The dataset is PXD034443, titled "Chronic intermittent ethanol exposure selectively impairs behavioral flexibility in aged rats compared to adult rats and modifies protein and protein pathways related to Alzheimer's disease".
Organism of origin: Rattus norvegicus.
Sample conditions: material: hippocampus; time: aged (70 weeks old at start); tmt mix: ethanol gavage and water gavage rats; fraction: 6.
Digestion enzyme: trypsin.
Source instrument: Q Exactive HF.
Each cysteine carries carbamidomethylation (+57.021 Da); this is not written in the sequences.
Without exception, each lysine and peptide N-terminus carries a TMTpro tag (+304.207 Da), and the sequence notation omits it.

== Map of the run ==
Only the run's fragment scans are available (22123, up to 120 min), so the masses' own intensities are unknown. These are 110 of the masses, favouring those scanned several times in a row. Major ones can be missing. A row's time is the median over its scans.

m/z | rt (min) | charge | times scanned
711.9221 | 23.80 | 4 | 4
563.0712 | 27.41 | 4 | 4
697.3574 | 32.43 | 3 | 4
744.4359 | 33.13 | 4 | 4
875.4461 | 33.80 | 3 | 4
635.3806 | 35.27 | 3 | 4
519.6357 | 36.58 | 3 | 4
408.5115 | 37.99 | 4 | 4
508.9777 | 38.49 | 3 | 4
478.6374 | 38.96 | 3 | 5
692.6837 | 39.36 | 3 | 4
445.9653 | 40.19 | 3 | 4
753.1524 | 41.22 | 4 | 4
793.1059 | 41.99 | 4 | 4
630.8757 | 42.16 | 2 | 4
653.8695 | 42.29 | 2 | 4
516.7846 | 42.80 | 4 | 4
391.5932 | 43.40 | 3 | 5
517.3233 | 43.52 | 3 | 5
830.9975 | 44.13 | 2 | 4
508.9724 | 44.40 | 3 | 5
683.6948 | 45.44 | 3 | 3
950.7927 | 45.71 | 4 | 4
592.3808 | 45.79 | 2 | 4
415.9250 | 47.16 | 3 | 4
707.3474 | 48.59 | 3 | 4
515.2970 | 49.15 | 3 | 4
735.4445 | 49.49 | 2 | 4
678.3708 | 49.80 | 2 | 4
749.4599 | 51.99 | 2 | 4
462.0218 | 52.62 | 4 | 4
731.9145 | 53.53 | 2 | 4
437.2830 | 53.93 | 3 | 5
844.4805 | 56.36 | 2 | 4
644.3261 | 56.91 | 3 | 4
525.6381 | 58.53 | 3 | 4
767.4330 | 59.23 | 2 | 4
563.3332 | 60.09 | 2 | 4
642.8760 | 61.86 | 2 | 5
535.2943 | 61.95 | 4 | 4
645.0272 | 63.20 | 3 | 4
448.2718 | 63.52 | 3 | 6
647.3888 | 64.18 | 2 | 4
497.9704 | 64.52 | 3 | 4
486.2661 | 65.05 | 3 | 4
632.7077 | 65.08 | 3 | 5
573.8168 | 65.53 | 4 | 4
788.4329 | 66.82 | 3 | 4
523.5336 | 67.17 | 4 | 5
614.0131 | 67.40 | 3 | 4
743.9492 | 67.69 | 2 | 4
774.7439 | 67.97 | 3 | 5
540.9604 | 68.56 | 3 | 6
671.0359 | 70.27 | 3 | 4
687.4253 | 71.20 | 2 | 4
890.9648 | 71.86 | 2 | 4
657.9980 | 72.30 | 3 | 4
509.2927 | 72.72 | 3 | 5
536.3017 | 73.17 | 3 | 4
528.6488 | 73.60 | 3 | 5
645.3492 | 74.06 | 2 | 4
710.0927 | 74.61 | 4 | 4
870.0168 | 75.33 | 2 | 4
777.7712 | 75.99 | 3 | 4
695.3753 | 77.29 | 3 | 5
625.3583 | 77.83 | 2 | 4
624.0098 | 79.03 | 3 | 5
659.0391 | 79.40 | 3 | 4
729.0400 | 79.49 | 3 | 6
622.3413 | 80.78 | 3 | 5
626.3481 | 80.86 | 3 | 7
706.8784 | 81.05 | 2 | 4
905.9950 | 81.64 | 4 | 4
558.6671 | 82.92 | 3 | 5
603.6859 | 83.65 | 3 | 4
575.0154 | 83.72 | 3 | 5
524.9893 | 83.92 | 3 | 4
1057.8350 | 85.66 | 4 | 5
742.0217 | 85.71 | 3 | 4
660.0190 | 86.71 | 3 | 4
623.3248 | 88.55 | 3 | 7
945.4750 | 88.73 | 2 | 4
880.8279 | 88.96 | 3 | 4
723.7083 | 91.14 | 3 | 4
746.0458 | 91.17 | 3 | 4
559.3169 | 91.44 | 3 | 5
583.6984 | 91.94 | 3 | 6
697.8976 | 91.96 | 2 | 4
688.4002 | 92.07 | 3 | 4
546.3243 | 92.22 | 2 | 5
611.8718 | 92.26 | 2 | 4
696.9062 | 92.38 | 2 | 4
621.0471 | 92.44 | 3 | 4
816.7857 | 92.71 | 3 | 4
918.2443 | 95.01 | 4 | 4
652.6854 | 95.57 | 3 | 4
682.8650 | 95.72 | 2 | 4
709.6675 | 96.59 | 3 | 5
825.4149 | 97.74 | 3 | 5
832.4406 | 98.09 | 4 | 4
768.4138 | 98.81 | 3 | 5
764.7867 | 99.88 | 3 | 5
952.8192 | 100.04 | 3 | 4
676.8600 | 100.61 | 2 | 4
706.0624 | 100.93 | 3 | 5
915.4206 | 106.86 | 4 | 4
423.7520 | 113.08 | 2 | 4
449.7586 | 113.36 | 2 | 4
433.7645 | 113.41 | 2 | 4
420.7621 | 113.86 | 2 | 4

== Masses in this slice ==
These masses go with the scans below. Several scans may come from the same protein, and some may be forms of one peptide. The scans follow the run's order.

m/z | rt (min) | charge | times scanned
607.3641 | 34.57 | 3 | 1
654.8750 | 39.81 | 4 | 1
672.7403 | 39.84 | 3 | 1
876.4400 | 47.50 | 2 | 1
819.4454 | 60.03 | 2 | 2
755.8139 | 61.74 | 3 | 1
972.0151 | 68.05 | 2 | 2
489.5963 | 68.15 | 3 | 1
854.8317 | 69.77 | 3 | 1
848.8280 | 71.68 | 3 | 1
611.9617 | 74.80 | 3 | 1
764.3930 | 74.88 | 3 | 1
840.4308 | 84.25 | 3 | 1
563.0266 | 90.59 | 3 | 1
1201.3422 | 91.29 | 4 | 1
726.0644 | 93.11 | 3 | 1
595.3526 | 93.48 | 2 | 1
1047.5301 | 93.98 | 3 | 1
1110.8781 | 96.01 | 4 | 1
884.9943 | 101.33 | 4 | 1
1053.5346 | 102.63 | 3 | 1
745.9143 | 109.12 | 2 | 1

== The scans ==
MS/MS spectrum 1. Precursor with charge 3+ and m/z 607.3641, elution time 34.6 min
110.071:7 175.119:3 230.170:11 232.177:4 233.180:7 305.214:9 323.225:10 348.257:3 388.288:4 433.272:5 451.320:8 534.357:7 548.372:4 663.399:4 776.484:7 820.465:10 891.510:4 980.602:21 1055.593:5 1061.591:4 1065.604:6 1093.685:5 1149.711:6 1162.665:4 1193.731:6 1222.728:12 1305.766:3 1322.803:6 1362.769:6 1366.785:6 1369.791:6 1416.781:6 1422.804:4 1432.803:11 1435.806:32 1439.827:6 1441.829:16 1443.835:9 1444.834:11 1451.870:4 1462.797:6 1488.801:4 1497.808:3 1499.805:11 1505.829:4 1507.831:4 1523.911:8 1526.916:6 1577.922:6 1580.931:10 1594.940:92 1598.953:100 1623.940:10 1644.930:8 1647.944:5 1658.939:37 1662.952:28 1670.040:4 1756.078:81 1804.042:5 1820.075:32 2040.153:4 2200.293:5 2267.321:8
Call: QKDLEM(+15.99)K, probability 90%
Fragment matches:
110.071 7 ?
175.119 3 ?
230.170 11 ?
232.177 4 ?
233.180 7 ?
305.214 9 intact tag
323.225 10 ?
348.257 3 ?
388.288 4 ?
433.272 5 b1
451.320 8 y1
534.357 7 y2-64
548.372 4 ?
663.399 4 y3-64
776.484 7 y4-64
820.465 10 ?
891.510 4 y5-64
980.602 21 b3
1055.593 5 ?
1061.591 4 ?
1065.604 6 ?
1093.685 5 b4
1149.711 6 ?
1162.665 4 ?
1193.731 6 ?
1222.728 12 b5
1305.766 3 b6-64
1322.803 6 ?
1362.769 6 ?
1366.785 6 ?
1369.791 6 ?
1416.781 6 ?
1422.804 4 ?
1432.803 11 ?
1435.806 32 ?
1439.827 6 ?
1441.829 16 ?
1443.835 9 ?
1444.834 11 ?
1451.870 4 ?
1462.797 6 ?
1488.801 4 ?
1497.808 3 ?
1499.805 11 ?
1505.829 4 ?
1507.831 4 ?
1523.911 8 ?
1526.916 6 ?
1577.922 6 ?
1580.931 10 ?
1594.940 92 ?
1598.953 100 ?
1623.940 10 ?
1644.930 8 ?
1647.944 5 ?
1658.939 37 ?
1662.952 28 ?
1670.040 4 ?
1756.078 81 ?
1804.042 5 ?
1820.075 32 precursor
2040.153 4 ?
2200.293 5 ?
2267.321 8 ?

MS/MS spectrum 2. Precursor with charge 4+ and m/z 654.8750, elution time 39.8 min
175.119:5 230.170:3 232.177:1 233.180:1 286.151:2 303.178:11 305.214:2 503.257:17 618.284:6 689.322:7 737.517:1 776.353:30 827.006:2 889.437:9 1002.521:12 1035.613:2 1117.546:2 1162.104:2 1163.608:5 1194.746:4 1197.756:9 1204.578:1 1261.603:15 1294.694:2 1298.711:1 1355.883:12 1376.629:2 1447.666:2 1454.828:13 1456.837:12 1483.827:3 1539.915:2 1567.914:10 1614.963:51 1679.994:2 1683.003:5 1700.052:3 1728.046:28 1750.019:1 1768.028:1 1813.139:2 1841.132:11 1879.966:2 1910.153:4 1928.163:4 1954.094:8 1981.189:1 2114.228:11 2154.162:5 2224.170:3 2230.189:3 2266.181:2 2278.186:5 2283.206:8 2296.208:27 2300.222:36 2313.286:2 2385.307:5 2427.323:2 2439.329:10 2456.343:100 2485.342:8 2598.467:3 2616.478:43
Call: KKADGSDLISADAEQR, probability 99%
Fragment matches:
175.119 5 y1
230.170 3 ?
232.177 1 ?
233.180 1 ?
286.151 2 y2-17
303.178 11 y2
305.214 2 intact tag
503.257 17 y4
618.284 6 y5
689.322 7 y6
737.517 1 b1
776.353 30 y7
827.006 2 ?
889.437 9 y8
1002.521 12 y9
1035.613 2 ?
1117.546 2 y10
1162.104 2 ?
1163.608 5 ?
1194.746 4 ?
1197.756 9 ?
1204.578 1 y11
1261.603 15 y12
1294.694 2 ?
1298.711 1 ?
1355.883 12 b4
1376.629 2 y13
1447.666 2 y14
1454.828 13 ?
1456.837 12 ?
1483.827 3 ?
1539.915 2 ?
1567.914 10 ?
1614.963 51 b7
1679.994 2 ?
1683.003 5 ?
1700.052 3 a8
1728.046 28 b8
1750.019 1 ?
1768.028 1 ?
1813.139 2 a9
1841.132 11 b9
1879.966 2 y15
1910.153 4 b10-18
1928.163 4 b10
1954.094 8 ?
1981.189 1 b11-18
2114.228 11 b12
2154.162 5 ?
2224.170 3 ?
2230.189 3 ?
2266.181 2 ?
2278.186 5 ?
2283.206 8 ?
2296.208 27 ?
2300.222 36 ?
2313.286 2 ?
2385.307 5 ?
2427.323 2 ?
2439.329 10 ?
2456.343 100 ?
2485.342 8 ?
2598.467 3 ?
2616.478 43 precursor

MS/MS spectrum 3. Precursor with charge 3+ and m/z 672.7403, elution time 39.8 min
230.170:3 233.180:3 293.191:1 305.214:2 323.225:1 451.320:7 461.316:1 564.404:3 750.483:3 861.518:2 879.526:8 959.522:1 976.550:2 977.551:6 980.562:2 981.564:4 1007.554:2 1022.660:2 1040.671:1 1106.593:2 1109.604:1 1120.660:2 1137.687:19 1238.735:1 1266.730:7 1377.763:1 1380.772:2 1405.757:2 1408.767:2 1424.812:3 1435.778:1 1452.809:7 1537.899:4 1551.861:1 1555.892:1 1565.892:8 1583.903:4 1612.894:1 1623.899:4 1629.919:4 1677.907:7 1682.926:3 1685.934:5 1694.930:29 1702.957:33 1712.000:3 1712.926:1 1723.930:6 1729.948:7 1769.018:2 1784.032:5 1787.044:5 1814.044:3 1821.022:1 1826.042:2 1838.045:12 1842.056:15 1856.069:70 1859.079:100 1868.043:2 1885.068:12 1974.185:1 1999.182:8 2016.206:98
Call: RKEDEWIK, probability 90%
Fragment matches:
230.170 3 ?
233.180 3 ?
293.191 1 ?
305.214 2 intact tag
323.225 1 ?
451.320 7 y1
461.316 1 b1
564.404 3 y2
750.483 3 y3
861.518 2 y4-18
879.526 8 y4
959.522 1 ?
976.550 2 y5-18
977.551 6 ?
980.562 2 ?
981.564 4 ?
1007.554 2 ?
1022.660 2 b3
1040.671 1 ?
1106.593 2 ?
1109.604 1 ?
1120.660 2 b4-17
1137.687 19 b4
1238.735 1 a5
1266.730 7 b5
1377.763 1 ?
1380.772 2 ?
1405.757 2 ?
1408.767 2 ?
1424.812 3 a6
1435.778 1 b6-17
1452.809 7 b6
1537.899 4 y7-18
1551.861 1 ?
1555.892 1 y7
1565.892 8 b7
1583.903 4 ?
1612.894 1 ?
1623.899 4 ?
1629.919 4 ?
1677.907 7 ?
1682.926 3 ?
1685.934 5 ?
1694.930 29 ?
1702.957 33 ?
1712.000 3 ?
1712.926 1 ?
1723.930 6 ?
1729.948 7 ?
1769.018 2 ?
1784.032 5 ?
1787.044 5 ?
1814.044 3 ?
1821.022 1 ?
1826.042 2 ?
1838.045 12 ?
1842.056 15 ?
1856.069 70 ?
1859.079 100 ?
1868.043 2 ?
1885.068 12 ?
1974.185 1 ?
1999.182 8 ?
2016.206 98 precursor

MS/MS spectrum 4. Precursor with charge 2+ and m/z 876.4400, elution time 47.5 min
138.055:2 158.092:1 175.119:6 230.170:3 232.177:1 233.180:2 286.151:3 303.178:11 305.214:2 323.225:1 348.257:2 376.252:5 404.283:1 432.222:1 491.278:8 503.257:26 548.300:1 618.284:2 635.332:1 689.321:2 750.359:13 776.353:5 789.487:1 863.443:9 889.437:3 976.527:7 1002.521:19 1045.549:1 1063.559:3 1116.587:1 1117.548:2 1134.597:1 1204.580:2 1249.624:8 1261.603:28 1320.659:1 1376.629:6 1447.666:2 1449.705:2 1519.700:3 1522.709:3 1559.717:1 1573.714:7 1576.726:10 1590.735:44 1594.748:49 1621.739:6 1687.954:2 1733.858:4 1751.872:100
Compared with scan 2, this peptide measures about 864.61 Da lighter. Shared peaks include that scan's y6, y7, y8, y9, y10, y11, y12 and y13. Moved by the same mass: that scan's b4 to 491.278 (b2 here), b7 to 750.359 (b5 here), b8 to 863.443 (b6 here), b9 to 976.527 (b7 here), b10 to 1063.559 (b8 here).
Call: ADGSDLISADAEQR, probability 99%
Fragment matches:
138.055 2 ?
158.092 1 y1-17
175.119 6 y1
230.170 3 ?
232.177 1 ?
233.180 2 ?
286.151 3 y2-17
303.178 11 y2
305.214 2 intact tag
323.225 1 ?
348.257 2 a1
376.252 5 b1
404.283 1 ?
432.222 1 y3
491.278 8 b2
503.257 26 y4
548.300 1 b3
618.284 2 y5
635.332 1 b4
689.321 2 y6
750.359 13 b5
776.353 5 y7
789.487 1 ?
863.443 9 b6
889.437 3 y8
976.527 7 b7
1002.521 19 y9
1045.549 1 b8-18
1063.559 3 b8
1116.587 1 b9-18
1117.548 2 y10
1134.597 1 b9
1204.580 2 y11
1249.624 8 b10
1261.603 28 y12
1320.659 1 b11
1376.629 6 y13
1447.666 2 ?
1449.705 2 b12
1519.700 3 ?
1522.709 3 ?
1559.717 1 ?
1573.714 7 ?
1576.726 10 ?
1590.735 44 ?
1594.748 49 ?
1621.739 6 ?
1687.954 2 ?
1733.858 4 ?
1751.872 100 precursor

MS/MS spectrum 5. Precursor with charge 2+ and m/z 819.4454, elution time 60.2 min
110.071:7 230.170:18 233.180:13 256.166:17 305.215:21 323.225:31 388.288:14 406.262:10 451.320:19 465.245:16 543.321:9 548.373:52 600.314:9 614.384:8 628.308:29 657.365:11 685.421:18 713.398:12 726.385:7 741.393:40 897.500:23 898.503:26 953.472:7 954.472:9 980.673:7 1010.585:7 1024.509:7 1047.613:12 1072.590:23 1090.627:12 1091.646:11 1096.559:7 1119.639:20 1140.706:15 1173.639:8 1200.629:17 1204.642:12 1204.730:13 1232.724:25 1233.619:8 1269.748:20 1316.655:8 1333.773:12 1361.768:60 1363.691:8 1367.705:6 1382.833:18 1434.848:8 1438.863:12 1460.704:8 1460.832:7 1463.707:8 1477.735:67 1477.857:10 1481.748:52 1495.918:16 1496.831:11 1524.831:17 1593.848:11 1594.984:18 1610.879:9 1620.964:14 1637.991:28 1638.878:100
Call: CYLPDAYK, probability 99%
Fragment matches:
110.071 7 ?
230.170 18 ?
233.180 13 ?
256.166 17 ?
305.215 21 intact tag
323.225 31 ?
388.288 14 ?
406.262 10 ?
451.320 19 y1
465.245 16 b1
543.321 9 ?
548.373 52 ?
600.314 9 a2
614.384 8 y2
628.308 29 b2
657.365 11 ?
685.421 18 y3
713.398 12 a3
726.385 7 ?
741.393 40 b3
897.500 23 y5
898.503 26 y5 13C
953.472 7 b5
954.472 9 ?
980.673 7 ?
1010.585 7 y6
1024.509 7 b6
1047.613 12 ?
1072.590 23 ?
1090.627 12 ?
1091.646 11 ?
1096.559 7 ?
1119.639 20 ?
1140.706 15 ?
1173.639 8 y7
1200.629 17 ?
1204.642 12 ?
1204.730 13 ?
1232.724 25 ?
1233.619 8 ?
1269.748 20 ?
1316.655 8 ?
1333.773 12 ?
1361.768 60 ?
1363.691 8 ?
1367.705 6 ?
1382.833 18 ?
1434.848 8 ?
1438.863 12 ?
1460.704 8 ?
1460.832 7 ?
1463.707 8 ?
1477.735 67 ?
1477.857 10 ?
1481.748 52 ?
1495.918 16 ?
1496.831 11 ?
1524.831 17 ?
1593.848 11 ?
1594.984 18 ?
1610.879 9 ?
1620.964 14 ?
1637.991 28 ?
1638.878 100 ?

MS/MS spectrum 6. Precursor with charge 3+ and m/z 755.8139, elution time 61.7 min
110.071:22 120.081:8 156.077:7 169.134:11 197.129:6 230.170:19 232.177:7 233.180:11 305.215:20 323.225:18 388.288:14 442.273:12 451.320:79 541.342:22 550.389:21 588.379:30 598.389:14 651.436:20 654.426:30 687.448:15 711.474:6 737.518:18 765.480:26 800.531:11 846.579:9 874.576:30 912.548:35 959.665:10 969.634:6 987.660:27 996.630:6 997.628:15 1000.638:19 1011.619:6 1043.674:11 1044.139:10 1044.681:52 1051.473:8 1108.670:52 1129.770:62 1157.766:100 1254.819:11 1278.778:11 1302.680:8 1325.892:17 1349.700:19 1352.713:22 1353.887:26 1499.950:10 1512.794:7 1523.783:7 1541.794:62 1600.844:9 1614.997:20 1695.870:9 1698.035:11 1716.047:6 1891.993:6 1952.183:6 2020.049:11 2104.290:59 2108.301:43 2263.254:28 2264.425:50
Call: KHLGLPVFNTVK, probability 99%
Fragment matches:
110.071 22 imm H
120.081 8 imm F
156.077 7 ?
169.134 11 int(PV-28)
197.129 6 int(PV)
230.170 19 ?
232.177 7 ?
233.180 11 ?
305.215 20 intact tag
323.225 18 ?
388.288 14 ?
442.273 12 ?
451.320 79 y1
541.342 22 ?
550.389 21 y2
588.379 30 ?
598.389 14 ?
651.436 20 y3
654.426 30 ?
687.448 15 ?
711.474 6 ?
737.518 18 b1
765.480 26 y4
800.531 11 ?
846.579 9 a2
874.576 30 b2
912.548 35 y5
959.665 10 a3
969.634 6 ?
987.660 27 b3
996.630 6 ?
997.628 15 ?
1000.638 19 ?
1011.619 6 y6
1043.674 11 ?
1044.139 10 ?
1044.681 52 b4
1051.473 8 ?
1108.670 52 y7
1129.770 62 a5
1157.766 100 b5
1254.819 11 b6
1278.778 11 y9
1302.680 8 ?
1325.892 17 a7
1349.700 19 ?
1352.713 22 ?
1353.887 26 b7
1499.950 10 ?
1512.794 7 ?
1523.783 7 ?
1541.794 62 ?
1600.844 9 ?
1614.997 20 b9
1695.870 9 ?
1698.035 11 b10-18
1716.047 6 b10
1891.993 6 ?
1952.183 6 ?
2020.049 11 ?
2104.290 59 ?
2108.301 43 ?
2263.254 28 ?
2264.425 50 ?

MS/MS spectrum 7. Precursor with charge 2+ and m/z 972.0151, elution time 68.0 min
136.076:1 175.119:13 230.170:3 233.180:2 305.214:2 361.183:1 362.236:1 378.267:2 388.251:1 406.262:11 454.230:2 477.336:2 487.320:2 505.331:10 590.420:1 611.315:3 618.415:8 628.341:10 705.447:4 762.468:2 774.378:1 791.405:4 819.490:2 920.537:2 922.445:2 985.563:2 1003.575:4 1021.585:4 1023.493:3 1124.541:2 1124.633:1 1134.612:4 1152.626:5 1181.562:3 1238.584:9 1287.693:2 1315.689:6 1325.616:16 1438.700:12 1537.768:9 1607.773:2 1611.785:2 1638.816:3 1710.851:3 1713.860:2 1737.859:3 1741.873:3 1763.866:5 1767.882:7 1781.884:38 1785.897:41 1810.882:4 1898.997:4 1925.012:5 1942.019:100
Call: TVLSGGTTMYPGIADR, probability 99%
Fragment matches:
136.076 1 imm Y
175.119 13 y1
230.170 3 ?
233.180 2 ?
305.214 2 intact tag
361.183 1 y3
362.236 1 ?
378.267 2 a1
388.251 1 ?
406.262 11 b1
454.230 2 int(PGIAD)
477.336 2 a2
487.320 2 b2-18
505.331 10 b2
590.420 1 a3
611.315 3 y6-17
618.415 8 b3
628.341 10 y6
705.447 4 b4
762.468 2 b5
774.378 1 y7-17
791.405 4 y7
819.490 2 b6
920.537 2 b7
922.445 2 y8
985.563 2 ?
1003.575 4 b8-18
1021.585 4 b8
1023.493 3 y9
1124.541 2 y10
1124.633 1 a9
1134.612 4 b9-18
1152.626 5 b9
1181.562 3 y11
1238.584 9 y12
1287.693 2 a10
1315.689 6 b10
1325.616 16 y13
1438.700 12 y14
1537.768 9 y15
1607.773 2 ?
1611.785 2 ?
1638.816 3 ?
1710.851 3 ?
1713.860 2 ?
1737.859 3 ?
1741.873 3 ?
1763.866 5 ?
1767.882 7 ?
1781.884 38 ?
1785.897 41 ?
1810.882 4 ?
1898.997 4 ?
1925.012 5 ?
1942.019 100 ?

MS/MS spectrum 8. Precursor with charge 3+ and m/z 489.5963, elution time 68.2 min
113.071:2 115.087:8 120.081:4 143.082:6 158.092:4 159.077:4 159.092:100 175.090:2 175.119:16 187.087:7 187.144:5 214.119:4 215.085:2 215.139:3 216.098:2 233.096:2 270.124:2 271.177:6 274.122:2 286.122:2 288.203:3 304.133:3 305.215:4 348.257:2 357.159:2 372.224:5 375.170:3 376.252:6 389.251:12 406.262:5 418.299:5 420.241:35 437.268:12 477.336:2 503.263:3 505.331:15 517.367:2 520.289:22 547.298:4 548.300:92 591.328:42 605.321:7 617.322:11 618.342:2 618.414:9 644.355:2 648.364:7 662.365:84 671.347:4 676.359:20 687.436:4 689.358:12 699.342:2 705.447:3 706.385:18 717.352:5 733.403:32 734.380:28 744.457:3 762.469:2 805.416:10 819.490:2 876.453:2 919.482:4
Call: DQWAAAMTLR, probability 99%
Fragment matches:
113.071 2 ?
115.087 8 int(AA-28)
120.081 4 ?
143.082 6 int(AA)
158.092 4 y1-17
159.077 4 ?
159.092 100 imm W
175.090 2 ?
175.119 16 y1
187.087 7 ?
187.144 5 int(TL-28)
214.119 4 int(AAA)
215.085 2 int(MT-18)
215.139 3 int(TL)
216.098 2 ?
233.096 2 int(MT)
270.124 2 ?
271.177 6 y2-17
274.122 2 int(AAM)
286.122 2 int(AMT-18)
288.203 3 y2
304.133 3 int(AMT)
305.215 4 intact tag
348.257 2 ?
357.159 2 ?
372.224 5 y3-17
375.170 3 int(AAMT)
376.252 6 ?
389.251 12 y3
406.262 5 ?
418.299 5 ?
420.241 35 b1
437.268 12 ?
477.336 2 ?
503.263 3 y4-17
505.331 15 ?
517.367 2 ?
520.289 22 y4
547.298 4 ?
548.300 92 b2
591.328 42 y5
605.321 7 ?
617.322 11 ?
618.342 2 ?
618.414 9 ?
644.355 2 y6-18
648.364 7 ?
662.365 84 y6
671.347 4 ?
676.359 20 ?
687.436 4 ?
689.358 12 ?
699.342 2 ?
705.447 3 ?
706.385 18 a3
717.352 5 b3-17
733.403 32 y7
734.380 28 b3
744.457 3 ?
762.469 2 ?
805.416 10 b4
819.490 2 ?
876.453 2 b5
919.482 4 y8

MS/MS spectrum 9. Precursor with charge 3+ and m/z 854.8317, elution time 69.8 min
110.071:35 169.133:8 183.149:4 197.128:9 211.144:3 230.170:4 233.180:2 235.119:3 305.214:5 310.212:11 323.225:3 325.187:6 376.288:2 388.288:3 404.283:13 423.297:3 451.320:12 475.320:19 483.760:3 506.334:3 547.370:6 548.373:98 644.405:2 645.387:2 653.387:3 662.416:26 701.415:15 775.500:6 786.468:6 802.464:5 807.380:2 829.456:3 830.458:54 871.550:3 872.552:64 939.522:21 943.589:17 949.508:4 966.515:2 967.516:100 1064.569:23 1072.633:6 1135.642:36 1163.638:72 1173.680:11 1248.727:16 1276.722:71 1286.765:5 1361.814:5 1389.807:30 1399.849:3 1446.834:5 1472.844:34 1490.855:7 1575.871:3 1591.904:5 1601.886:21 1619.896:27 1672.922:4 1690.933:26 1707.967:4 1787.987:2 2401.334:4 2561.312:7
Call: VAPEEHPVLLTEAPLNPK, probability 99%
Fragment matches:
110.071 35 imm H
169.133 8 int(PV-28)
183.149 4 int(PL-28)
197.128 9 int(PV)
211.144 3 int(PL)
230.170 4 ?
233.180 2 ?
235.119 3 int(HP)
305.214 5 intact tag
310.212 11 int(PVL)
323.225 3 ?
325.187 6 int(PLN)
376.288 2 a1
388.288 3 ?
404.283 13 b1
423.297 3 int(PVLL)
451.320 12 y1
475.320 19 b2
483.760 3 ?
506.334 3 ?
547.370 6 ?
548.373 98 y2
644.405 2 y3-18
645.387 2 y3-17
653.387 3 int(PVLLTE)
662.416 26 y3
701.415 15 b4
775.500 6 y4
786.468 6 ?
802.464 5 a5
807.380 2 ?
829.456 3 ?
830.458 54 b5
871.550 3 ?
872.552 64 y5
939.522 21 a6
943.589 17 y6
949.508 4 b6-18
966.515 2 ?
967.516 100 b6
1064.569 23 b7
1072.633 6 y7
1135.642 36 a8
1163.638 72 b8
1173.680 11 y8
1248.727 16 a9
1276.722 71 b9
1286.765 5 y9
1361.814 5 a10
1389.807 30 b10
1399.849 3 y10
1446.834 5 ?
1472.844 34 b11-18
1490.855 7 b11
1575.871 3 ?
1591.904 5 a12
1601.886 21 b12-18
1619.896 27 b12
1672.922 4 b13-18
1690.933 26 b13
1707.967 4 ?
1787.987 2 b14
2401.334 4 ?
2561.312 7 ?

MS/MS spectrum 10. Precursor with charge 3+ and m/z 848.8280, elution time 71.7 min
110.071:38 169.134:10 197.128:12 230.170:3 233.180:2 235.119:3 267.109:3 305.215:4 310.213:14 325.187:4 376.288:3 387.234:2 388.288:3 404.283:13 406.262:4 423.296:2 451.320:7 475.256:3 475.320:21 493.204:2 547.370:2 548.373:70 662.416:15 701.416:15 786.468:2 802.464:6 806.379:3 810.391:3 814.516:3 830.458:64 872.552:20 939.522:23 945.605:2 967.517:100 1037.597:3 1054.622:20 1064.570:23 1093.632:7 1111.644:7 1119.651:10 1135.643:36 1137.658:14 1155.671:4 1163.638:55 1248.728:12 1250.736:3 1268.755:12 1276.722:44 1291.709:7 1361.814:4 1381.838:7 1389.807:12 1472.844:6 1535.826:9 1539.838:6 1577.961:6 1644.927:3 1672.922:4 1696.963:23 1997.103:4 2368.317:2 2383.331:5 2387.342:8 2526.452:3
Compared with scan 9, the neutral mass is about 18.01 Da lighter. Recurring here: that scan's b7, b8, b9, b10, y1, y2, y3 and y5. Moved by the same mass: that scan's b13 to 1672.922, y7 to 1054.622, y8 to 1155.671, y9 to 1268.755, y10 to 1381.838.
Call: VAPEEHPVLLTE(-18.01)APLNPK, probability 75%; or VAPEEHPVLLT(-18.01)EAPLNPK, probability 10%
These differ only in where the modification sits.
Fragment matches under the best match:
110.071 38 imm H
169.134 10 int(PV-28)
197.128 12 int(PV)
230.170 3 ?
233.180 2 ?
235.119 3 int(HP)
267.109 3 int(EH)
305.215 4 intact tag
310.213 14 int(PVL)
325.187 4 int(PLN)
376.288 3 a1
387.234 2 ?
388.288 3 ?
404.283 13 b1
406.262 4 ?
423.296 2 int(PVLL)
451.320 7 y1
475.256 3 b6-18^2+
475.320 21 b2
493.204 2 int(PEEH)
547.370 2 ?
548.373 70 y2
662.416 15 y3
701.416 15 b4
786.468 2 ?
802.464 6 a5
806.379 3 ?
810.391 3 ?
814.516 3 ?
830.458 64 b5
872.552 20 y5
939.522 23 a6
945.605 2 ?
967.517 100 b6
1037.597 3 y7-17
1054.622 20 y7
1064.570 23 b7
1093.632 7 ?
1111.644 7 ?
1119.651 10 ?
1135.643 36 a8
1137.658 14 y8-18
1155.671 4 y8
1163.638 55 b8
1248.728 12 a9
1250.736 3 y9-18
1268.755 12 y9
1276.722 44 b9
1291.709 7 ?
1361.814 4 a10
1381.838 7 y10
1389.807 12 b10
1472.844 6 b11-18
1535.826 9 ?
1539.838 6 ?
1577.961 6 y12
1644.927 3 a13
1672.922 4 b13
1696.963 23 ?
1997.103 4 b16
2368.317 2 ?
2383.331 5 ?
2387.342 8 ?
2526.452 3 ?

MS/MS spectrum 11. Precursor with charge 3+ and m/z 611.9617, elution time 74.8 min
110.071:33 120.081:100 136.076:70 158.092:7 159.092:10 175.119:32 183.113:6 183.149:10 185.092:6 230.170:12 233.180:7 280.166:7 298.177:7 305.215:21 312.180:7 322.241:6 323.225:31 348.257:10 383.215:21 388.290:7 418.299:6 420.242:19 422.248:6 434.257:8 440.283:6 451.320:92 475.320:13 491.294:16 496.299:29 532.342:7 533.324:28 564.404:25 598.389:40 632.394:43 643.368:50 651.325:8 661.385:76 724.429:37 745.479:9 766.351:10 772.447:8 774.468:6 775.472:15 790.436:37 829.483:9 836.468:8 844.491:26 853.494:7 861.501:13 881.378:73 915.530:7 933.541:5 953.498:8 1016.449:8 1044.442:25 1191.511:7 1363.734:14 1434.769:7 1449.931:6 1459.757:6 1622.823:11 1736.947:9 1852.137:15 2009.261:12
Call: WCDDYFFIAHR, probability 99%
Fragment matches:
110.071 33 imm H
120.081 100 imm F
136.076 70 imm Y
158.092 7 y1-17
159.092 10 imm W
175.119 32 y1
183.113 6 ?
183.149 10 ?
185.092 6 ?
230.170 12 ?
233.180 7 ?
280.166 7 ?
298.177 7 ?
305.215 21 intact tag
312.180 7 y2
322.241 6 ?
323.225 31 ?
348.257 10 ?
383.215 21 y3
388.290 7 ?
418.299 6 ?
420.242 19 ?
422.248 6 ?
434.257 8 ?
440.283 6 ?
451.320 92 ?
475.320 13 ?
491.294 16 b1
496.299 29 y4
532.342 7 ?
533.324 28 ?
564.404 25 ?
598.389 40 ?
632.394 43 ?
643.368 50 y5
651.325 8 b2
661.385 76 ?
724.429 37 ?
745.479 9 ?
766.351 10 b3
772.447 8 ?
774.468 6 ?
775.472 15 ?
790.436 37 y6
829.483 9 ?
836.468 8 ?
844.491 26 ?
853.494 7 ?
861.501 13 ?
881.378 73 b4
915.530 7 ?
933.541 5 ?
953.498 8 y7
1016.449 8 a5
1044.442 25 b5
1191.511 7 b6
1363.734 14 ?
1434.769 7 ?
1449.931 6 ?
1459.757 6 ?
1622.823 11 ?
1736.947 9 ?
1852.137 15 ?
2009.261 12 ?
Apparently also in the isolation window: GLGEISAATEFK (3+, m/z 611.02): y1 451.320, b2 475.320, b3 532.342, y2 598.389, b4 661.385, b5 774.468, b6 861.501

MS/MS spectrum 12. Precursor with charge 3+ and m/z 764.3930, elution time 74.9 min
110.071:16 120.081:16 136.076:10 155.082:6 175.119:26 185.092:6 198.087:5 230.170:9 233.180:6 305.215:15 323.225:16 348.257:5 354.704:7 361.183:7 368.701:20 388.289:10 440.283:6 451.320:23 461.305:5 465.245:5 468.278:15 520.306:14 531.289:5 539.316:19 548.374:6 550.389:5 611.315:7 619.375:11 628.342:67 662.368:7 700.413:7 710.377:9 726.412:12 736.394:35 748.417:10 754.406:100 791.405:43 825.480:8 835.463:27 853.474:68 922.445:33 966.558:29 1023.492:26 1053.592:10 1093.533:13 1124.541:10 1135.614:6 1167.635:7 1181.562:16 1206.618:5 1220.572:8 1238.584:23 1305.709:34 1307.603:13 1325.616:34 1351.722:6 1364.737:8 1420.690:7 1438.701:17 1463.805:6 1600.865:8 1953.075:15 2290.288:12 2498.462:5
Compared with scan 7, the neutral mass is about 348.14 Da heavier. The peaks in common include that scan's y7, y8, y9, y10, y11, y12, y13 and y14. Shifted by that mass: scan 7's b1 to 754.406 (b4 here), b2 to 853.474 (b5 here), b3 to 966.558 (b6 here), b4 to 1053.592 (b7 here), b6 to 1167.635 (b9 here).
Call: YANTVLSGGTTMYPGIADR, probability 99%
Fragment matches:
110.071 16 ?
120.081 16 ?
136.076 10 imm Y
155.082 6 int(PG)
175.119 26 y1
185.092 6 ?
198.087 5 ?
230.170 9 ?
233.180 6 ?
305.215 15 intact tag
323.225 16 ?
348.257 5 ?
354.704 7 ?
361.183 7 y3
368.701 20 ?
388.289 10 ?
440.283 6 a1
451.320 23 ?
461.305 5 ?
465.245 5 ?
468.278 15 b1
520.306 14 ?
531.289 5 y5
539.316 19 b2
548.374 6 ?
550.389 5 ?
611.315 7 y6-17
619.375 11 ?
628.342 67 y6
662.368 7 ?
700.413 7 ?
710.377 9 ?
726.412 12 a4
736.394 35 b4-18
748.417 10 ?
754.406 100 b4
791.405 43 y7
825.480 8 a5
835.463 27 b5-18
853.474 68 b5
922.445 33 y8
966.558 29 b6
1023.492 26 y9
1053.592 10 b7
1093.533 13 ?
1124.541 10 y10
1135.614 6 ?
1167.635 7 b9
1181.562 16 y11
1206.618 5 ?
1220.572 8 y12-18
1238.584 23 y12
1305.709 34 ?
1307.603 13 y13-18
1325.616 34 y13
1351.722 6 b11-18
1364.737 8 ?
1420.690 7 y14-18
1438.701 17 y14
1463.805 6 ?
1600.865 8 ?
1953.075 15 ?
2290.288 12 ?
2498.462 5 ?

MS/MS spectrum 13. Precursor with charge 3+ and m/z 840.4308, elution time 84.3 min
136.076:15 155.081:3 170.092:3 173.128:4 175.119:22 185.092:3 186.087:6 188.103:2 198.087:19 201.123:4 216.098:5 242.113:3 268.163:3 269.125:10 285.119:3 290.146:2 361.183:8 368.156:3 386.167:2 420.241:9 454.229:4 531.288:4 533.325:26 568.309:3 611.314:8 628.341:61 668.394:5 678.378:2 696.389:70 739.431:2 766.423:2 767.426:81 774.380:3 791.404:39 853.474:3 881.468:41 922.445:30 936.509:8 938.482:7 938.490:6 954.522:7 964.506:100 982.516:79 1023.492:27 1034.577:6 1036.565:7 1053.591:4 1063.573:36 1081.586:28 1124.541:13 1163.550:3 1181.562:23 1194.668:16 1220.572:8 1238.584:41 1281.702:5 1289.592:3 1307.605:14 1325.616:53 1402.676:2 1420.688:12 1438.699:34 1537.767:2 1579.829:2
Relative to scan 12, this peptide measures about 228.11 Da heavier. Shared peaks include scan 12's y7, y8, y9, y10, y11, y12, y13 and y14. Moved by the same mass: that scan's b1 to 696.389 (b3 here), b2 to 767.426 (b4 here), b4 to 982.516 (b6 here), b5 to 1081.586 (b7 here), b6 to 1194.668 (b8 here).
Call: DLYANTVLSGGTTMYPGIADR, probability 99%
Fragment matches:
136.076 15 imm Y
155.081 3 int(PG)
170.092 3 ?
173.128 4 int(TV-28)
175.119 22 y1
185.092 3 ?
186.087 6 int(AN)
188.103 2 int(NT-28)
198.087 19 int(NT-18)
201.123 4 int(TV)
216.098 5 int(NT)
242.113 3 ?
268.163 3 int(PGI)
269.125 10 ?
285.119 3 ?
290.146 2 y2
361.183 8 y3
368.156 3 ?
386.167 2 ?
420.241 9 b1
454.229 4 int(PGIAD)
531.288 4 y5
533.325 26 b2
568.309 3 ?
611.314 8 y6-17
628.341 61 y6
668.394 5 a3
678.378 2 b3-18
696.389 70 b3
739.431 2 a4
766.423 2 ?
767.426 81 b4
774.380 3 y7-17
791.404 39 y7
853.474 3 a5
881.468 41 b5
922.445 30 y8
936.509 8 ?
938.482 7 ?
938.490 6 ?
954.522 7 a6
964.506 100 b6-18
982.516 79 b6
1023.492 27 y9
1034.577 6 ?
1036.565 7 ?
1053.591 4 a7
1063.573 36 b7-18
1081.586 28 b7
1124.541 13 y10
1163.550 3 y11-18
1181.562 23 y11
1194.668 16 b8
1220.572 8 y12-18
1238.584 41 y12
1281.702 5 b9
1289.592 3 ?
1307.605 14 y13-18
1325.616 53 y13
1402.676 2 ?
1420.688 12 y14-18
1438.699 34 y14
1537.767 2 y15
1579.829 2 b13-18

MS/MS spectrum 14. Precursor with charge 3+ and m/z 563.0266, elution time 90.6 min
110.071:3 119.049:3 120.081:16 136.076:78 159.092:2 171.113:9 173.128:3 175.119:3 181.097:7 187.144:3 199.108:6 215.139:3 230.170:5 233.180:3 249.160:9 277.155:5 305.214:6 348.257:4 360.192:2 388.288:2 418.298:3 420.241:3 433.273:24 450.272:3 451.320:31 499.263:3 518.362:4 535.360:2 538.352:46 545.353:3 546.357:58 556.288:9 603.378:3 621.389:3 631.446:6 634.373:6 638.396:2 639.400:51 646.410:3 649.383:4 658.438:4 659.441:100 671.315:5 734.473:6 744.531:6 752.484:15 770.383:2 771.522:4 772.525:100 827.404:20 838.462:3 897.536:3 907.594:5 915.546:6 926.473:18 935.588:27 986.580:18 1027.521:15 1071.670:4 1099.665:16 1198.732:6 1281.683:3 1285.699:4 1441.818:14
Call: QLLLYLTSK, probability 99%
Fragment matches:
110.071 3 ?
119.049 3 ?
120.081 16 ?
136.076 78 imm Y
159.092 2 ?
171.113 9 ?
173.128 3 ?
175.119 3 ?
181.097 7 ?
187.144 3 int(LT-28)
199.108 6 ?
215.139 3 int(LT)
230.170 5 ?
233.180 3 ?
249.160 9 int(LY-28)
277.155 5 int(LY)
305.214 6 intact tag
348.257 4 ?
360.192 2 ?
388.288 2 ?
418.298 3 ?
420.241 3 ?
433.273 24 b1
450.272 3 ?
451.320 31 y1
499.263 3 ?
518.362 4 a2
535.360 2 ?
538.352 46 y2
545.353 3 ?
546.357 58 b2
556.288 9 ?
603.378 3 ?
621.389 3 y3-18
631.446 6 a3
634.373 6 ?
638.396 2 ?
639.400 51 y3
646.410 3 ?
649.383 4 ?
658.438 4 ?
659.441 100 b3
671.315 5 ?
734.473 6 y4-18
744.531 6 a4
752.484 15 y4
770.383 2 ?
771.522 4 ?
772.525 100 b4
827.404 20 ?
838.462 3 ?
897.536 3 y5-18
907.594 5 a5
915.546 6 y5
926.473 18 ?
935.588 27 b5
986.580 18 ?
1027.521 15 ?
1071.670 4 ?
1099.665 16 ?
1198.732 6 ?
1281.683 3 ?
1285.699 4 ?
1441.818 14 ?

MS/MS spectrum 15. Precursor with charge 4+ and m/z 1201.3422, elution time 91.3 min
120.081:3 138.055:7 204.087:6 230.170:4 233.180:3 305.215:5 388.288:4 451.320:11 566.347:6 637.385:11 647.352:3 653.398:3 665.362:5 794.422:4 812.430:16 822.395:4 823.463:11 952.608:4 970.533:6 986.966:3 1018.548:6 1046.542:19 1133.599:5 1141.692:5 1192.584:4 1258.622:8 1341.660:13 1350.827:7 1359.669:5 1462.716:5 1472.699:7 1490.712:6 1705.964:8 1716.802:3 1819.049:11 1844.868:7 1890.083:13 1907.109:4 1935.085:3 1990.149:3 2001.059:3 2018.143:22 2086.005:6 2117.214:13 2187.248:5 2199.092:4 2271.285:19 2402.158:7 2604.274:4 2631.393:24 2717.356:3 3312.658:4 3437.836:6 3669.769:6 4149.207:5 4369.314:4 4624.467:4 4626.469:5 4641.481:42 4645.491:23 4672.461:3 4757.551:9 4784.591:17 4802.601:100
Call: CVTFPHPDTMPEQQLLKPTEWSYCDYFWADK, probability 99%
Fragment matches:
120.081 3 imm F
138.055 7 ?
204.087 6 ?
230.170 4 ?
233.180 3 ?
305.215 5 intact tag
388.288 4 ?
451.320 11 y1
566.347 6 y2
637.385 11 y3
647.352 3 b3-18
653.398 3 ?
665.362 5 b3
794.422 4 b4-18
812.430 16 b4
822.395 4 ?
823.463 11 y4
952.608 4 ?
970.533 6 y5
986.966 3 b14^2+
1018.548 6 a6
1046.542 19 b6
1133.599 5 y6
1141.692 5 ?
1192.584 4 ?
1258.622 8 b8
1341.660 13 b9-18
1350.827 7 ?
1359.669 5 b9
1462.716 5 a10
1472.699 7 b10-18
1490.712 6 b10
1705.964 8 ?
1716.802 3 b12
1819.049 11 ?
1844.868 7 b13
1890.083 13 ?
1907.109 4 ?
1935.085 3 ?
1990.149 3 ?
2001.059 3 ?
2018.143 22 ?
2086.005 6 b15
2117.214 13 ?
2187.248 5 ?
2199.092 4 b16
2271.285 19 ?
2402.158 7 ?
2604.274 4 y15
2631.393 24 b17
2717.356 3 y16
3312.658 4 y21
3437.836 6 ?
3669.769 6 b25
4149.207 5 ?
4369.314 4 ?
4624.467 4 ?
4626.469 5 ?
4641.481 42 ?
4645.491 23 ?
4672.461 3 ?
4757.551 9 ?
4784.591 17 ?
4802.601 100 ?

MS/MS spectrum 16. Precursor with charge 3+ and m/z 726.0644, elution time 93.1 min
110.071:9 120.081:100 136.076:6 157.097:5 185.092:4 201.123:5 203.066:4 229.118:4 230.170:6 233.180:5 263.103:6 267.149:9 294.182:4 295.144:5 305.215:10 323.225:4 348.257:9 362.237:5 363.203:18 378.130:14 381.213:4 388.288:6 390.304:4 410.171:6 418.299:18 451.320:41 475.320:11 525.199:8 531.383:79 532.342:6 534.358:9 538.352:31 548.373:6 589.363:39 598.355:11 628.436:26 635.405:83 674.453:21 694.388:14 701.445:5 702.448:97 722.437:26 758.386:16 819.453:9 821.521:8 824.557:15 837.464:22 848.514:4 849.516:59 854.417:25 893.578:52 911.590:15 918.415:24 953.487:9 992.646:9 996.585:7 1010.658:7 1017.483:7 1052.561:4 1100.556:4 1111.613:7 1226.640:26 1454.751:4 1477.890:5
Call: GIGGIFFDDLDSPSK, probability 99%
Fragment matches:
110.071 9 ?
120.081 100 imm F
136.076 6 ?
157.097 5 int(SP-28)
185.092 4 int(SP)
201.123 5 int(DL-28)
203.066 4 int(DS)
229.118 4 int(DL)
230.170 6 ?
233.180 5 ?
263.103 6 int(FD)
267.149 9 int(FF-28)
294.182 4 ?
295.144 5 int(FF)
305.215 10 intact tag
323.225 4 ?
348.257 9 ?
362.237 5 b1
363.203 18 ?
378.130 14 int(FDD)
381.213 4 ?
388.288 6 ?
390.304 4 ?
410.171 6 int(FFD)
418.299 18 ?
451.320 41 y1
475.320 11 b2
525.199 8 int(FFDD)
531.383 79 ?
532.342 6 b3
534.358 9 ?
538.352 31 y2
548.373 6 ?
589.363 39 b4
598.355 11 ?
628.436 26 ?
635.405 83 y3
674.453 21 a5
694.388 14 ?
701.445 5 ?
702.448 97 b5
722.437 26 y4
758.386 16 ?
819.453 9 y5-18
821.521 8 a6
824.557 15 ?
837.464 22 y5
848.514 4 ?
849.516 59 b6
854.417 25 ?
893.578 52 ?
911.590 15 ?
918.415 24 ?
953.487 9 ?
992.646 9 ?
996.585 7 b7
1010.658 7 ?
1017.483 7 ?
1052.561 4 ?
1100.556 4 ?
1111.613 7 b8
1226.640 26 b9
1454.751 4 b11
1477.890 5 ?

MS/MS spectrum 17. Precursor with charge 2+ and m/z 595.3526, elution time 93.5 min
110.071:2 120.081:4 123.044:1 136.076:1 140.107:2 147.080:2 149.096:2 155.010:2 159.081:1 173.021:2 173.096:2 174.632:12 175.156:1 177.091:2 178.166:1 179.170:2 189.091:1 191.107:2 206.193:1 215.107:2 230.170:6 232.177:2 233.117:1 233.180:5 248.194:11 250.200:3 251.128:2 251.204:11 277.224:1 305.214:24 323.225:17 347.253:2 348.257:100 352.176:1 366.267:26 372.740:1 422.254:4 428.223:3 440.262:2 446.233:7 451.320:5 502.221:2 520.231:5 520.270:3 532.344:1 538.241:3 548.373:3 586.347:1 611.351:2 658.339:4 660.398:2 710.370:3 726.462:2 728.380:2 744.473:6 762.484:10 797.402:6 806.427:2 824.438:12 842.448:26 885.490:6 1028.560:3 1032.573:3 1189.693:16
Call: no reliable match

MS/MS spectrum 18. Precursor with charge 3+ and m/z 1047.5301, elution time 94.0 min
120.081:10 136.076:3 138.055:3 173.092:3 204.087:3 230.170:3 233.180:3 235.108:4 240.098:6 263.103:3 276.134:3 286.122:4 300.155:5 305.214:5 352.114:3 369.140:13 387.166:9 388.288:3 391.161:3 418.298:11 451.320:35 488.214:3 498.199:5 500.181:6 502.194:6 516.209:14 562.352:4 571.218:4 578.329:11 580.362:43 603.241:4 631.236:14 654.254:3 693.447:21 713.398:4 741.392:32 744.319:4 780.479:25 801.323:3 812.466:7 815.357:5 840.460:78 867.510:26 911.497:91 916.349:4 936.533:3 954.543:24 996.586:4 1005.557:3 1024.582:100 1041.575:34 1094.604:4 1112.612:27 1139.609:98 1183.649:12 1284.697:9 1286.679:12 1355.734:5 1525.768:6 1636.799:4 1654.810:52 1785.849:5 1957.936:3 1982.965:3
Call: LCYVALDFE(-18.01)QEMATAASSSSLEK, probability 80%; or LCYVALDFEQE(-18.01)MATAASSSSLEK, probability 10%
These differ only in where the modification sits.
Fragment matches under the best match:
120.081 10 imm F
136.076 3 imm Y
138.055 3 ?
173.092 3 int(AT)
204.087 3 ?
230.170 3 ?
233.180 3 ?
235.108 4 int(DF-28)
240.098 6 int(E(-18.01)Q)
263.103 3 int(DF)
276.134 3 ?
286.122 4 ?
300.155 5 int(ALD)
305.214 5 intact tag
352.114 3 ?
369.140 13 int(E(-18.01)QE)
387.166 9 int(FE(-18.01)Q)
388.288 3 ?
391.161 3 ?
418.298 11 b1
451.320 35 y1
488.214 3 ?
498.199 5 ?
500.181 6 int(E(-18.01)QEM)
502.194 6 int(DFE(-18.01)Q)
516.209 14 int(FE(-18.01)QE)
562.352 4 y2-18
571.218 4 ?
578.329 11 b2
580.362 43 y2
603.241 4 ?
631.236 14 ?
654.254 3 ?
693.447 21 y3
713.398 4 a3
741.392 32 b3
744.319 4 ?
780.479 25 y4
801.323 3 ?
812.466 7 a4
815.357 5 ?
840.460 78 b4
867.510 26 y5
911.497 91 b5
916.349 4 ?
936.533 3 y6-18
954.543 24 y6
996.586 4 a6
1005.557 3 ?
1024.582 100 b6
1041.575 34 y7
1094.604 4 y8-18
1112.612 27 y8
1139.609 98 b7
1183.649 12 y9
1284.697 9 y10
1286.679 12 b8
1355.734 5 y11
1525.768 6 b10
1636.799 4 b11-18
1654.810 52 b11
1785.849 5 b12
1957.936 3 b14
1982.965 3 ?

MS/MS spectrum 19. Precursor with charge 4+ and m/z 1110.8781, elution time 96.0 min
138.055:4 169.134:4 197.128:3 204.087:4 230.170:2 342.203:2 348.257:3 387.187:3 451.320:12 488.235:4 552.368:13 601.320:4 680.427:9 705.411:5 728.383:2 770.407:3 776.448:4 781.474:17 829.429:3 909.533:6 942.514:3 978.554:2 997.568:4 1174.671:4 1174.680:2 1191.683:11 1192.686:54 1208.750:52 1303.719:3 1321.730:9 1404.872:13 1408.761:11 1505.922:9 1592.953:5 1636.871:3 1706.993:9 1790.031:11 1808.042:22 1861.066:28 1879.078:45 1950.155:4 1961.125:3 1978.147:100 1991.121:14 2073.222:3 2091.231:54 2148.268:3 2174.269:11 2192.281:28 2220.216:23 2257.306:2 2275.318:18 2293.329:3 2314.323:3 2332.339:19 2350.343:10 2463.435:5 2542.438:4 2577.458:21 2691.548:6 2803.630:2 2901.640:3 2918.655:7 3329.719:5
Call: SEAIAKPVTSNTAVLTTGLDLLDLSEPVSQTQTK, probability 99%
Fragment matches:
138.055 4 ?
169.134 4 int(PV-28)
197.128 3 int(PV)
204.087 4 ?
230.170 2 ?
342.203 2 int(LDL)
348.257 3 ?
387.187 3 int(TGLD)
451.320 12 y1
488.235 4 ?
552.368 13 y2
601.320 4 ?
680.427 9 y3
705.411 5 b4
728.383 2 ?
770.407 3 ?
776.448 4 b5
781.474 17 y4
829.429 3 ?
909.533 6 y5
942.514 3 ?
978.554 2 y6-18
997.568 4 ?
1174.671 4 y8-18
1174.680 2 ?
1191.683 11 ?
1192.686 54 y8
1208.750 52 b6
1303.719 3 y9-18
1321.730 9 y9
1404.872 13 b8
1408.761 11 y10
1505.922 9 b9
1592.953 5 b10
1636.871 3 y12
1706.993 9 b11
1790.031 11 b12-18
1808.042 22 b12
1861.066 28 b13-18
1879.078 45 b13
1950.155 4 a14
1961.125 3 b14-17
1978.147 100 b14
1991.121 14 ?
2073.222 3 b15-18
2091.231 54 b15
2148.268 3 ?
2174.269 11 b16-18
2192.281 28 b16
2220.216 23 ?
2257.306 2 ?
2275.318 18 b17-18
2293.329 3 b17
2314.323 3 ?
2332.339 19 b18-18
2350.343 10 b18
2463.435 5 b19
2542.438 4 ?
2577.458 21 ?
2691.548 6 b21
2803.630 2 ?
2901.640 3 b23-18
2918.655 7 ?
3329.719 5 ?

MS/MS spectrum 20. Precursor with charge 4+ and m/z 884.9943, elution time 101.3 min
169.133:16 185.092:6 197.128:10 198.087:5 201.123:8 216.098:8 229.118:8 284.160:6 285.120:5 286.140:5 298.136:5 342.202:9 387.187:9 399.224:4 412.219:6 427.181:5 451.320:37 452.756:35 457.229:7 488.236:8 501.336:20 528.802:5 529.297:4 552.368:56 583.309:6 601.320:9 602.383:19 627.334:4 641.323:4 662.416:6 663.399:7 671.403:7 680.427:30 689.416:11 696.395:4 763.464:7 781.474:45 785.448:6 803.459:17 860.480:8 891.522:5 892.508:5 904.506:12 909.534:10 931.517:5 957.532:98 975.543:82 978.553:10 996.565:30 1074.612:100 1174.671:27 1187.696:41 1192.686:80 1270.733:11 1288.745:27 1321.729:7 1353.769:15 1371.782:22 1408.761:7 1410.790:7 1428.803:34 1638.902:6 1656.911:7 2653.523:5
Against scan 19, this peptide measures about 903.54 Da lighter. Shared peaks include that scan's y1, y2, y3, y4, y5, y8, y9 and y10. Shifted by that mass: scan 19's b8 to 501.336 (b2 here), b9 to 602.383 (b3 here), b10 to 689.416 (b4 here), b11 to 803.459 (b5 here), b12 to 904.506 (b6 here).
Call: PVTSNTAVLTTGLDLLDLSEPVSQTQTK, probability 99%
Fragment matches:
169.133 16 int(PV-28)
185.092 6 ?
197.128 10 int(PV)
198.087 5 int(NT-18)
201.123 8 int(VT)
216.098 8 int(NT)
229.118 8 int(LD)
284.160 6 int(PVS)
285.120 5 ?
286.140 5 int(GLD)
298.136 5 ?
342.202 9 int(LDL)
387.187 9 int(TGLD)
399.224 4 int(GLDL)
412.219 6 int(PVSQ)
427.181 5 ?
451.320 37 y1
452.756 35 ?
457.229 7 int(DLLD)
488.236 8 ?
501.336 20 b2
528.802 5 ?
529.297 4 ?
552.368 56 y2
583.309 6 ?
601.320 9 ?
602.383 19 b3
627.334 4 ?
641.323 4 int(PVSQTQ)
662.416 6 y3-18
663.399 7 y3-17
671.403 7 b4-18
680.427 30 y3
689.416 11 b4
696.395 4 ?
763.464 7 y4-18
781.474 45 y4
785.448 6 b5-18
803.459 17 b5
860.480 8 ?
891.522 5 y5-18
892.508 5 y5-17
904.506 12 b6
909.534 10 y5
931.517 5 ?
957.532 98 b7-18
975.543 82 b7
978.553 10 y6-18
996.565 30 y6
1074.612 100 b8
1174.671 27 y8-18
1187.696 41 b9
1192.686 80 y8
1270.733 11 b10-18
1288.745 27 b10
1321.729 7 y9
1353.769 15 ?
1371.782 22 b11-18
1408.761 7 y10
1410.790 7 ?
1428.803 34 b12-18
1638.902 6 ?
1656.911 7 b14-18
2653.523 5 ?

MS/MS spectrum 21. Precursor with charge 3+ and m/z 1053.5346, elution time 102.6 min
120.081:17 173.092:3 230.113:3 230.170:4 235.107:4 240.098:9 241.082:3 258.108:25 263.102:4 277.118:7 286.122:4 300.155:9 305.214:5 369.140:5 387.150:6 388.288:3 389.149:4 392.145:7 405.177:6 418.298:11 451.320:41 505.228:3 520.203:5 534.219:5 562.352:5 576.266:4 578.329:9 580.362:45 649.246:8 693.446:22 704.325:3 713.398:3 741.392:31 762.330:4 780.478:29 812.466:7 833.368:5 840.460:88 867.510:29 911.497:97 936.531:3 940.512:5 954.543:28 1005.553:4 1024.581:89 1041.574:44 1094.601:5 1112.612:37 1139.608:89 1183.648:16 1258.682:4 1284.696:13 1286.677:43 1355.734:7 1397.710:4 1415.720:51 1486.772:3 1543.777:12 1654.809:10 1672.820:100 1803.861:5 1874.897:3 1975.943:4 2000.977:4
Call: LCYVALDFEQEMATAASSSSLEK, probability 99%
Fragment matches:
120.081 17 imm F
173.092 3 int(AT)
230.113 3 int(AAS)
230.170 4 ?
235.107 4 int(DF-28)
240.098 9 int(EQ-18)
241.082 3 ?
258.108 25 int(EQ)
263.102 4 int(DF)
277.118 7 int(FE)
286.122 4 ?
300.155 9 int(ALD)
305.214 5 intact tag
369.140 5 int(EQE-18)
387.150 6 int(EQE)
388.288 3 ?
389.149 4 int(QEM)
392.145 7 int(DFE)
405.177 6 int(FEQ)
418.298 11 b1
451.320 41 y1
505.228 3 int(LDFE)
520.203 5 int(DFEQ)
534.219 5 int(FEQE)
562.352 5 y2-18
576.266 4 ?
578.329 9 b2
580.362 45 y2
649.246 8 ?
693.446 22 y3
704.325 3 ?
713.398 3 a3
741.392 31 b3
762.330 4 ?
780.478 29 y4
812.466 7 a4
833.368 5 ?
840.460 88 b4
867.510 29 y5
911.497 97 b5
936.531 3 y6-18
940.512 5 ?
954.543 28 y6
1005.553 4 ?
1024.581 89 b6
1041.574 44 y7
1094.601 5 y8-18
1112.612 37 y8
1139.608 89 b7
1183.648 16 y9
1258.682 4 a8
1284.696 13 y10
1286.677 43 b8
1355.734 7 y11
1397.710 4 b9-18
1415.720 51 b9
1486.772 3 y12
1543.777 12 b10
1654.809 10 b11-18
1672.820 100 b11
1803.861 5 b12
1874.897 3 b13
1975.943 4 b14
2000.977 4 ?

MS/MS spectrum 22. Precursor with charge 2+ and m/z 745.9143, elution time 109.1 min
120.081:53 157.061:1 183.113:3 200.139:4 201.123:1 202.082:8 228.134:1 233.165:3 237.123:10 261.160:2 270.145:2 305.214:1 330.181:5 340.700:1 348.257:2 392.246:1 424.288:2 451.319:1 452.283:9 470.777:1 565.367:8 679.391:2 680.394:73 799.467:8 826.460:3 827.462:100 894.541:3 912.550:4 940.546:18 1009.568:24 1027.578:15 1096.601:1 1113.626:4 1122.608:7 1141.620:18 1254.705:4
Call: FLDFISNIFA, probability 99%
Fragment matches:
120.081 53 imm F
157.061 1 ?
183.113 3 int(IS-18)
200.139 4 int(NI-28)
201.123 1 int(IS)
202.082 8 int(SN)
228.134 1 int(NI)
233.165 3 int(FI-28)
237.123 10 y2
261.160 2 int(FI)
270.145 2 ?
305.214 1 intact tag
330.181 5 ?
340.700 1 ?
348.257 2 ?
392.246 1 ?
424.288 2 a1
451.319 1 ?
452.283 9 b1
470.777 1 ?
565.367 8 b2
679.391 2 ?
680.394 73 b3
799.467 8 a4
826.460 3 ?
827.462 100 b4
894.541 3 ?
912.550 4 a5
940.546 18 b5
1009.568 24 b6-18
1027.578 15 b6
1096.601 1 ?
1113.626 4 a7
1122.608 7 ?
1141.620 18 b7
1254.705 4 b8

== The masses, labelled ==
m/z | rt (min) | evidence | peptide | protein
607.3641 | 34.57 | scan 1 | QKDLEM(+15.99)K | Gas7
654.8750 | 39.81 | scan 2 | KKADGSDLISADAEQR | Pex5l
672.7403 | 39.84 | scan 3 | RKEDEWIK | Usp14
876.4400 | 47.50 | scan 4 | ADGSDLISADAEQR | Pex5l
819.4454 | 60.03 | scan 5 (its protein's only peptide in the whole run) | CYLPDAYK | Adgrl3 (rests on one peptide)
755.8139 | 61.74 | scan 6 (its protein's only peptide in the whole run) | KHLGLPVFNTVK | Suclg1 (rests on one peptide)
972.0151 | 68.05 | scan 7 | TVLSGGTTMYPGIADR | Actb (or a close relative)
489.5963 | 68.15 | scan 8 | DQWAAAMTLR | Ube2k
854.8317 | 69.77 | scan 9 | VAPEEHPVLLTEAPLNPK | Actb (or a close relative)
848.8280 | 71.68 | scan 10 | VAPEEHPVLLTE(-18.01)APLNPK (site uncertain) | Actb (or a close relative)
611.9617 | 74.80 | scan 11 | WCDDYFFIAHR | Cpox
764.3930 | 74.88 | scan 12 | YANTVLSGGTTMYPGIADR | Actb (or a close relative)
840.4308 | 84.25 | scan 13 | DLYANTVLSGGTTMYPGIADR | Actb (or a close relative)
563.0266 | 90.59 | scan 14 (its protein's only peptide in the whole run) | QLLLYLTSK | Trip12 (rests on one peptide)
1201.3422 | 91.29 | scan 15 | CVTFPHPDTMPEQQLLKPTEWSYCDYFWADK | Gas7
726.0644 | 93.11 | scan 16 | GIGGIFFDDLDSPSK | Cpox
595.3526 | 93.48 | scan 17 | unassigned | -
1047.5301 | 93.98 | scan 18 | LCYVALDFE(-18.01)QEMATAASSSSLEK (site uncertain) | Actb (or a close relative)
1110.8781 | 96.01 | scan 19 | SEAIAKPVTSNTAVLTTGLDLLDLSEPVSQTQTK | Pex5l
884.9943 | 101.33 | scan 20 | PVTSNTAVLTTGLDLLDLSEPVSQTQTK | Pex5l
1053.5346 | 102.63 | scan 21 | LCYVALDFEQEMATAASSSSLEK | Actb (or a close relative)
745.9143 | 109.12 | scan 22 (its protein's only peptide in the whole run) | FLDFISNIFA | Pip4k2c (rests on one peptide)

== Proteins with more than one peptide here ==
- Scans 1 and 15: 2 peptides of Growth arrest-specific protein 7 (Gas7, A0A8I5ZM72). These scans cover residues 178-208 and 347-353 of its 476 residues.
- Scans 2, 4, 19 and 20: 4 peptides of PEX5-related protein (Pex5l, Q925N3). These scans cover residues 67-100 and 115-130 of its 602 residues.
- Scans 7, 9, 10, 12, 13, 18 and 21: 5 peptides of Actin, cytoplasmic 1 (Actb, P60711). These scans cover residues 96-113, 216-238 and 292-312 of its 375 residues. Each could also come from a close relative.
- Scans 11 and 16: 2 peptides of Oxygen-dependent coproporphyrinogen-III oxidase, mitochondrial (Cpox, Q3B7D0). These scans cover residues 307-317 and 322-336 of its 443 residues.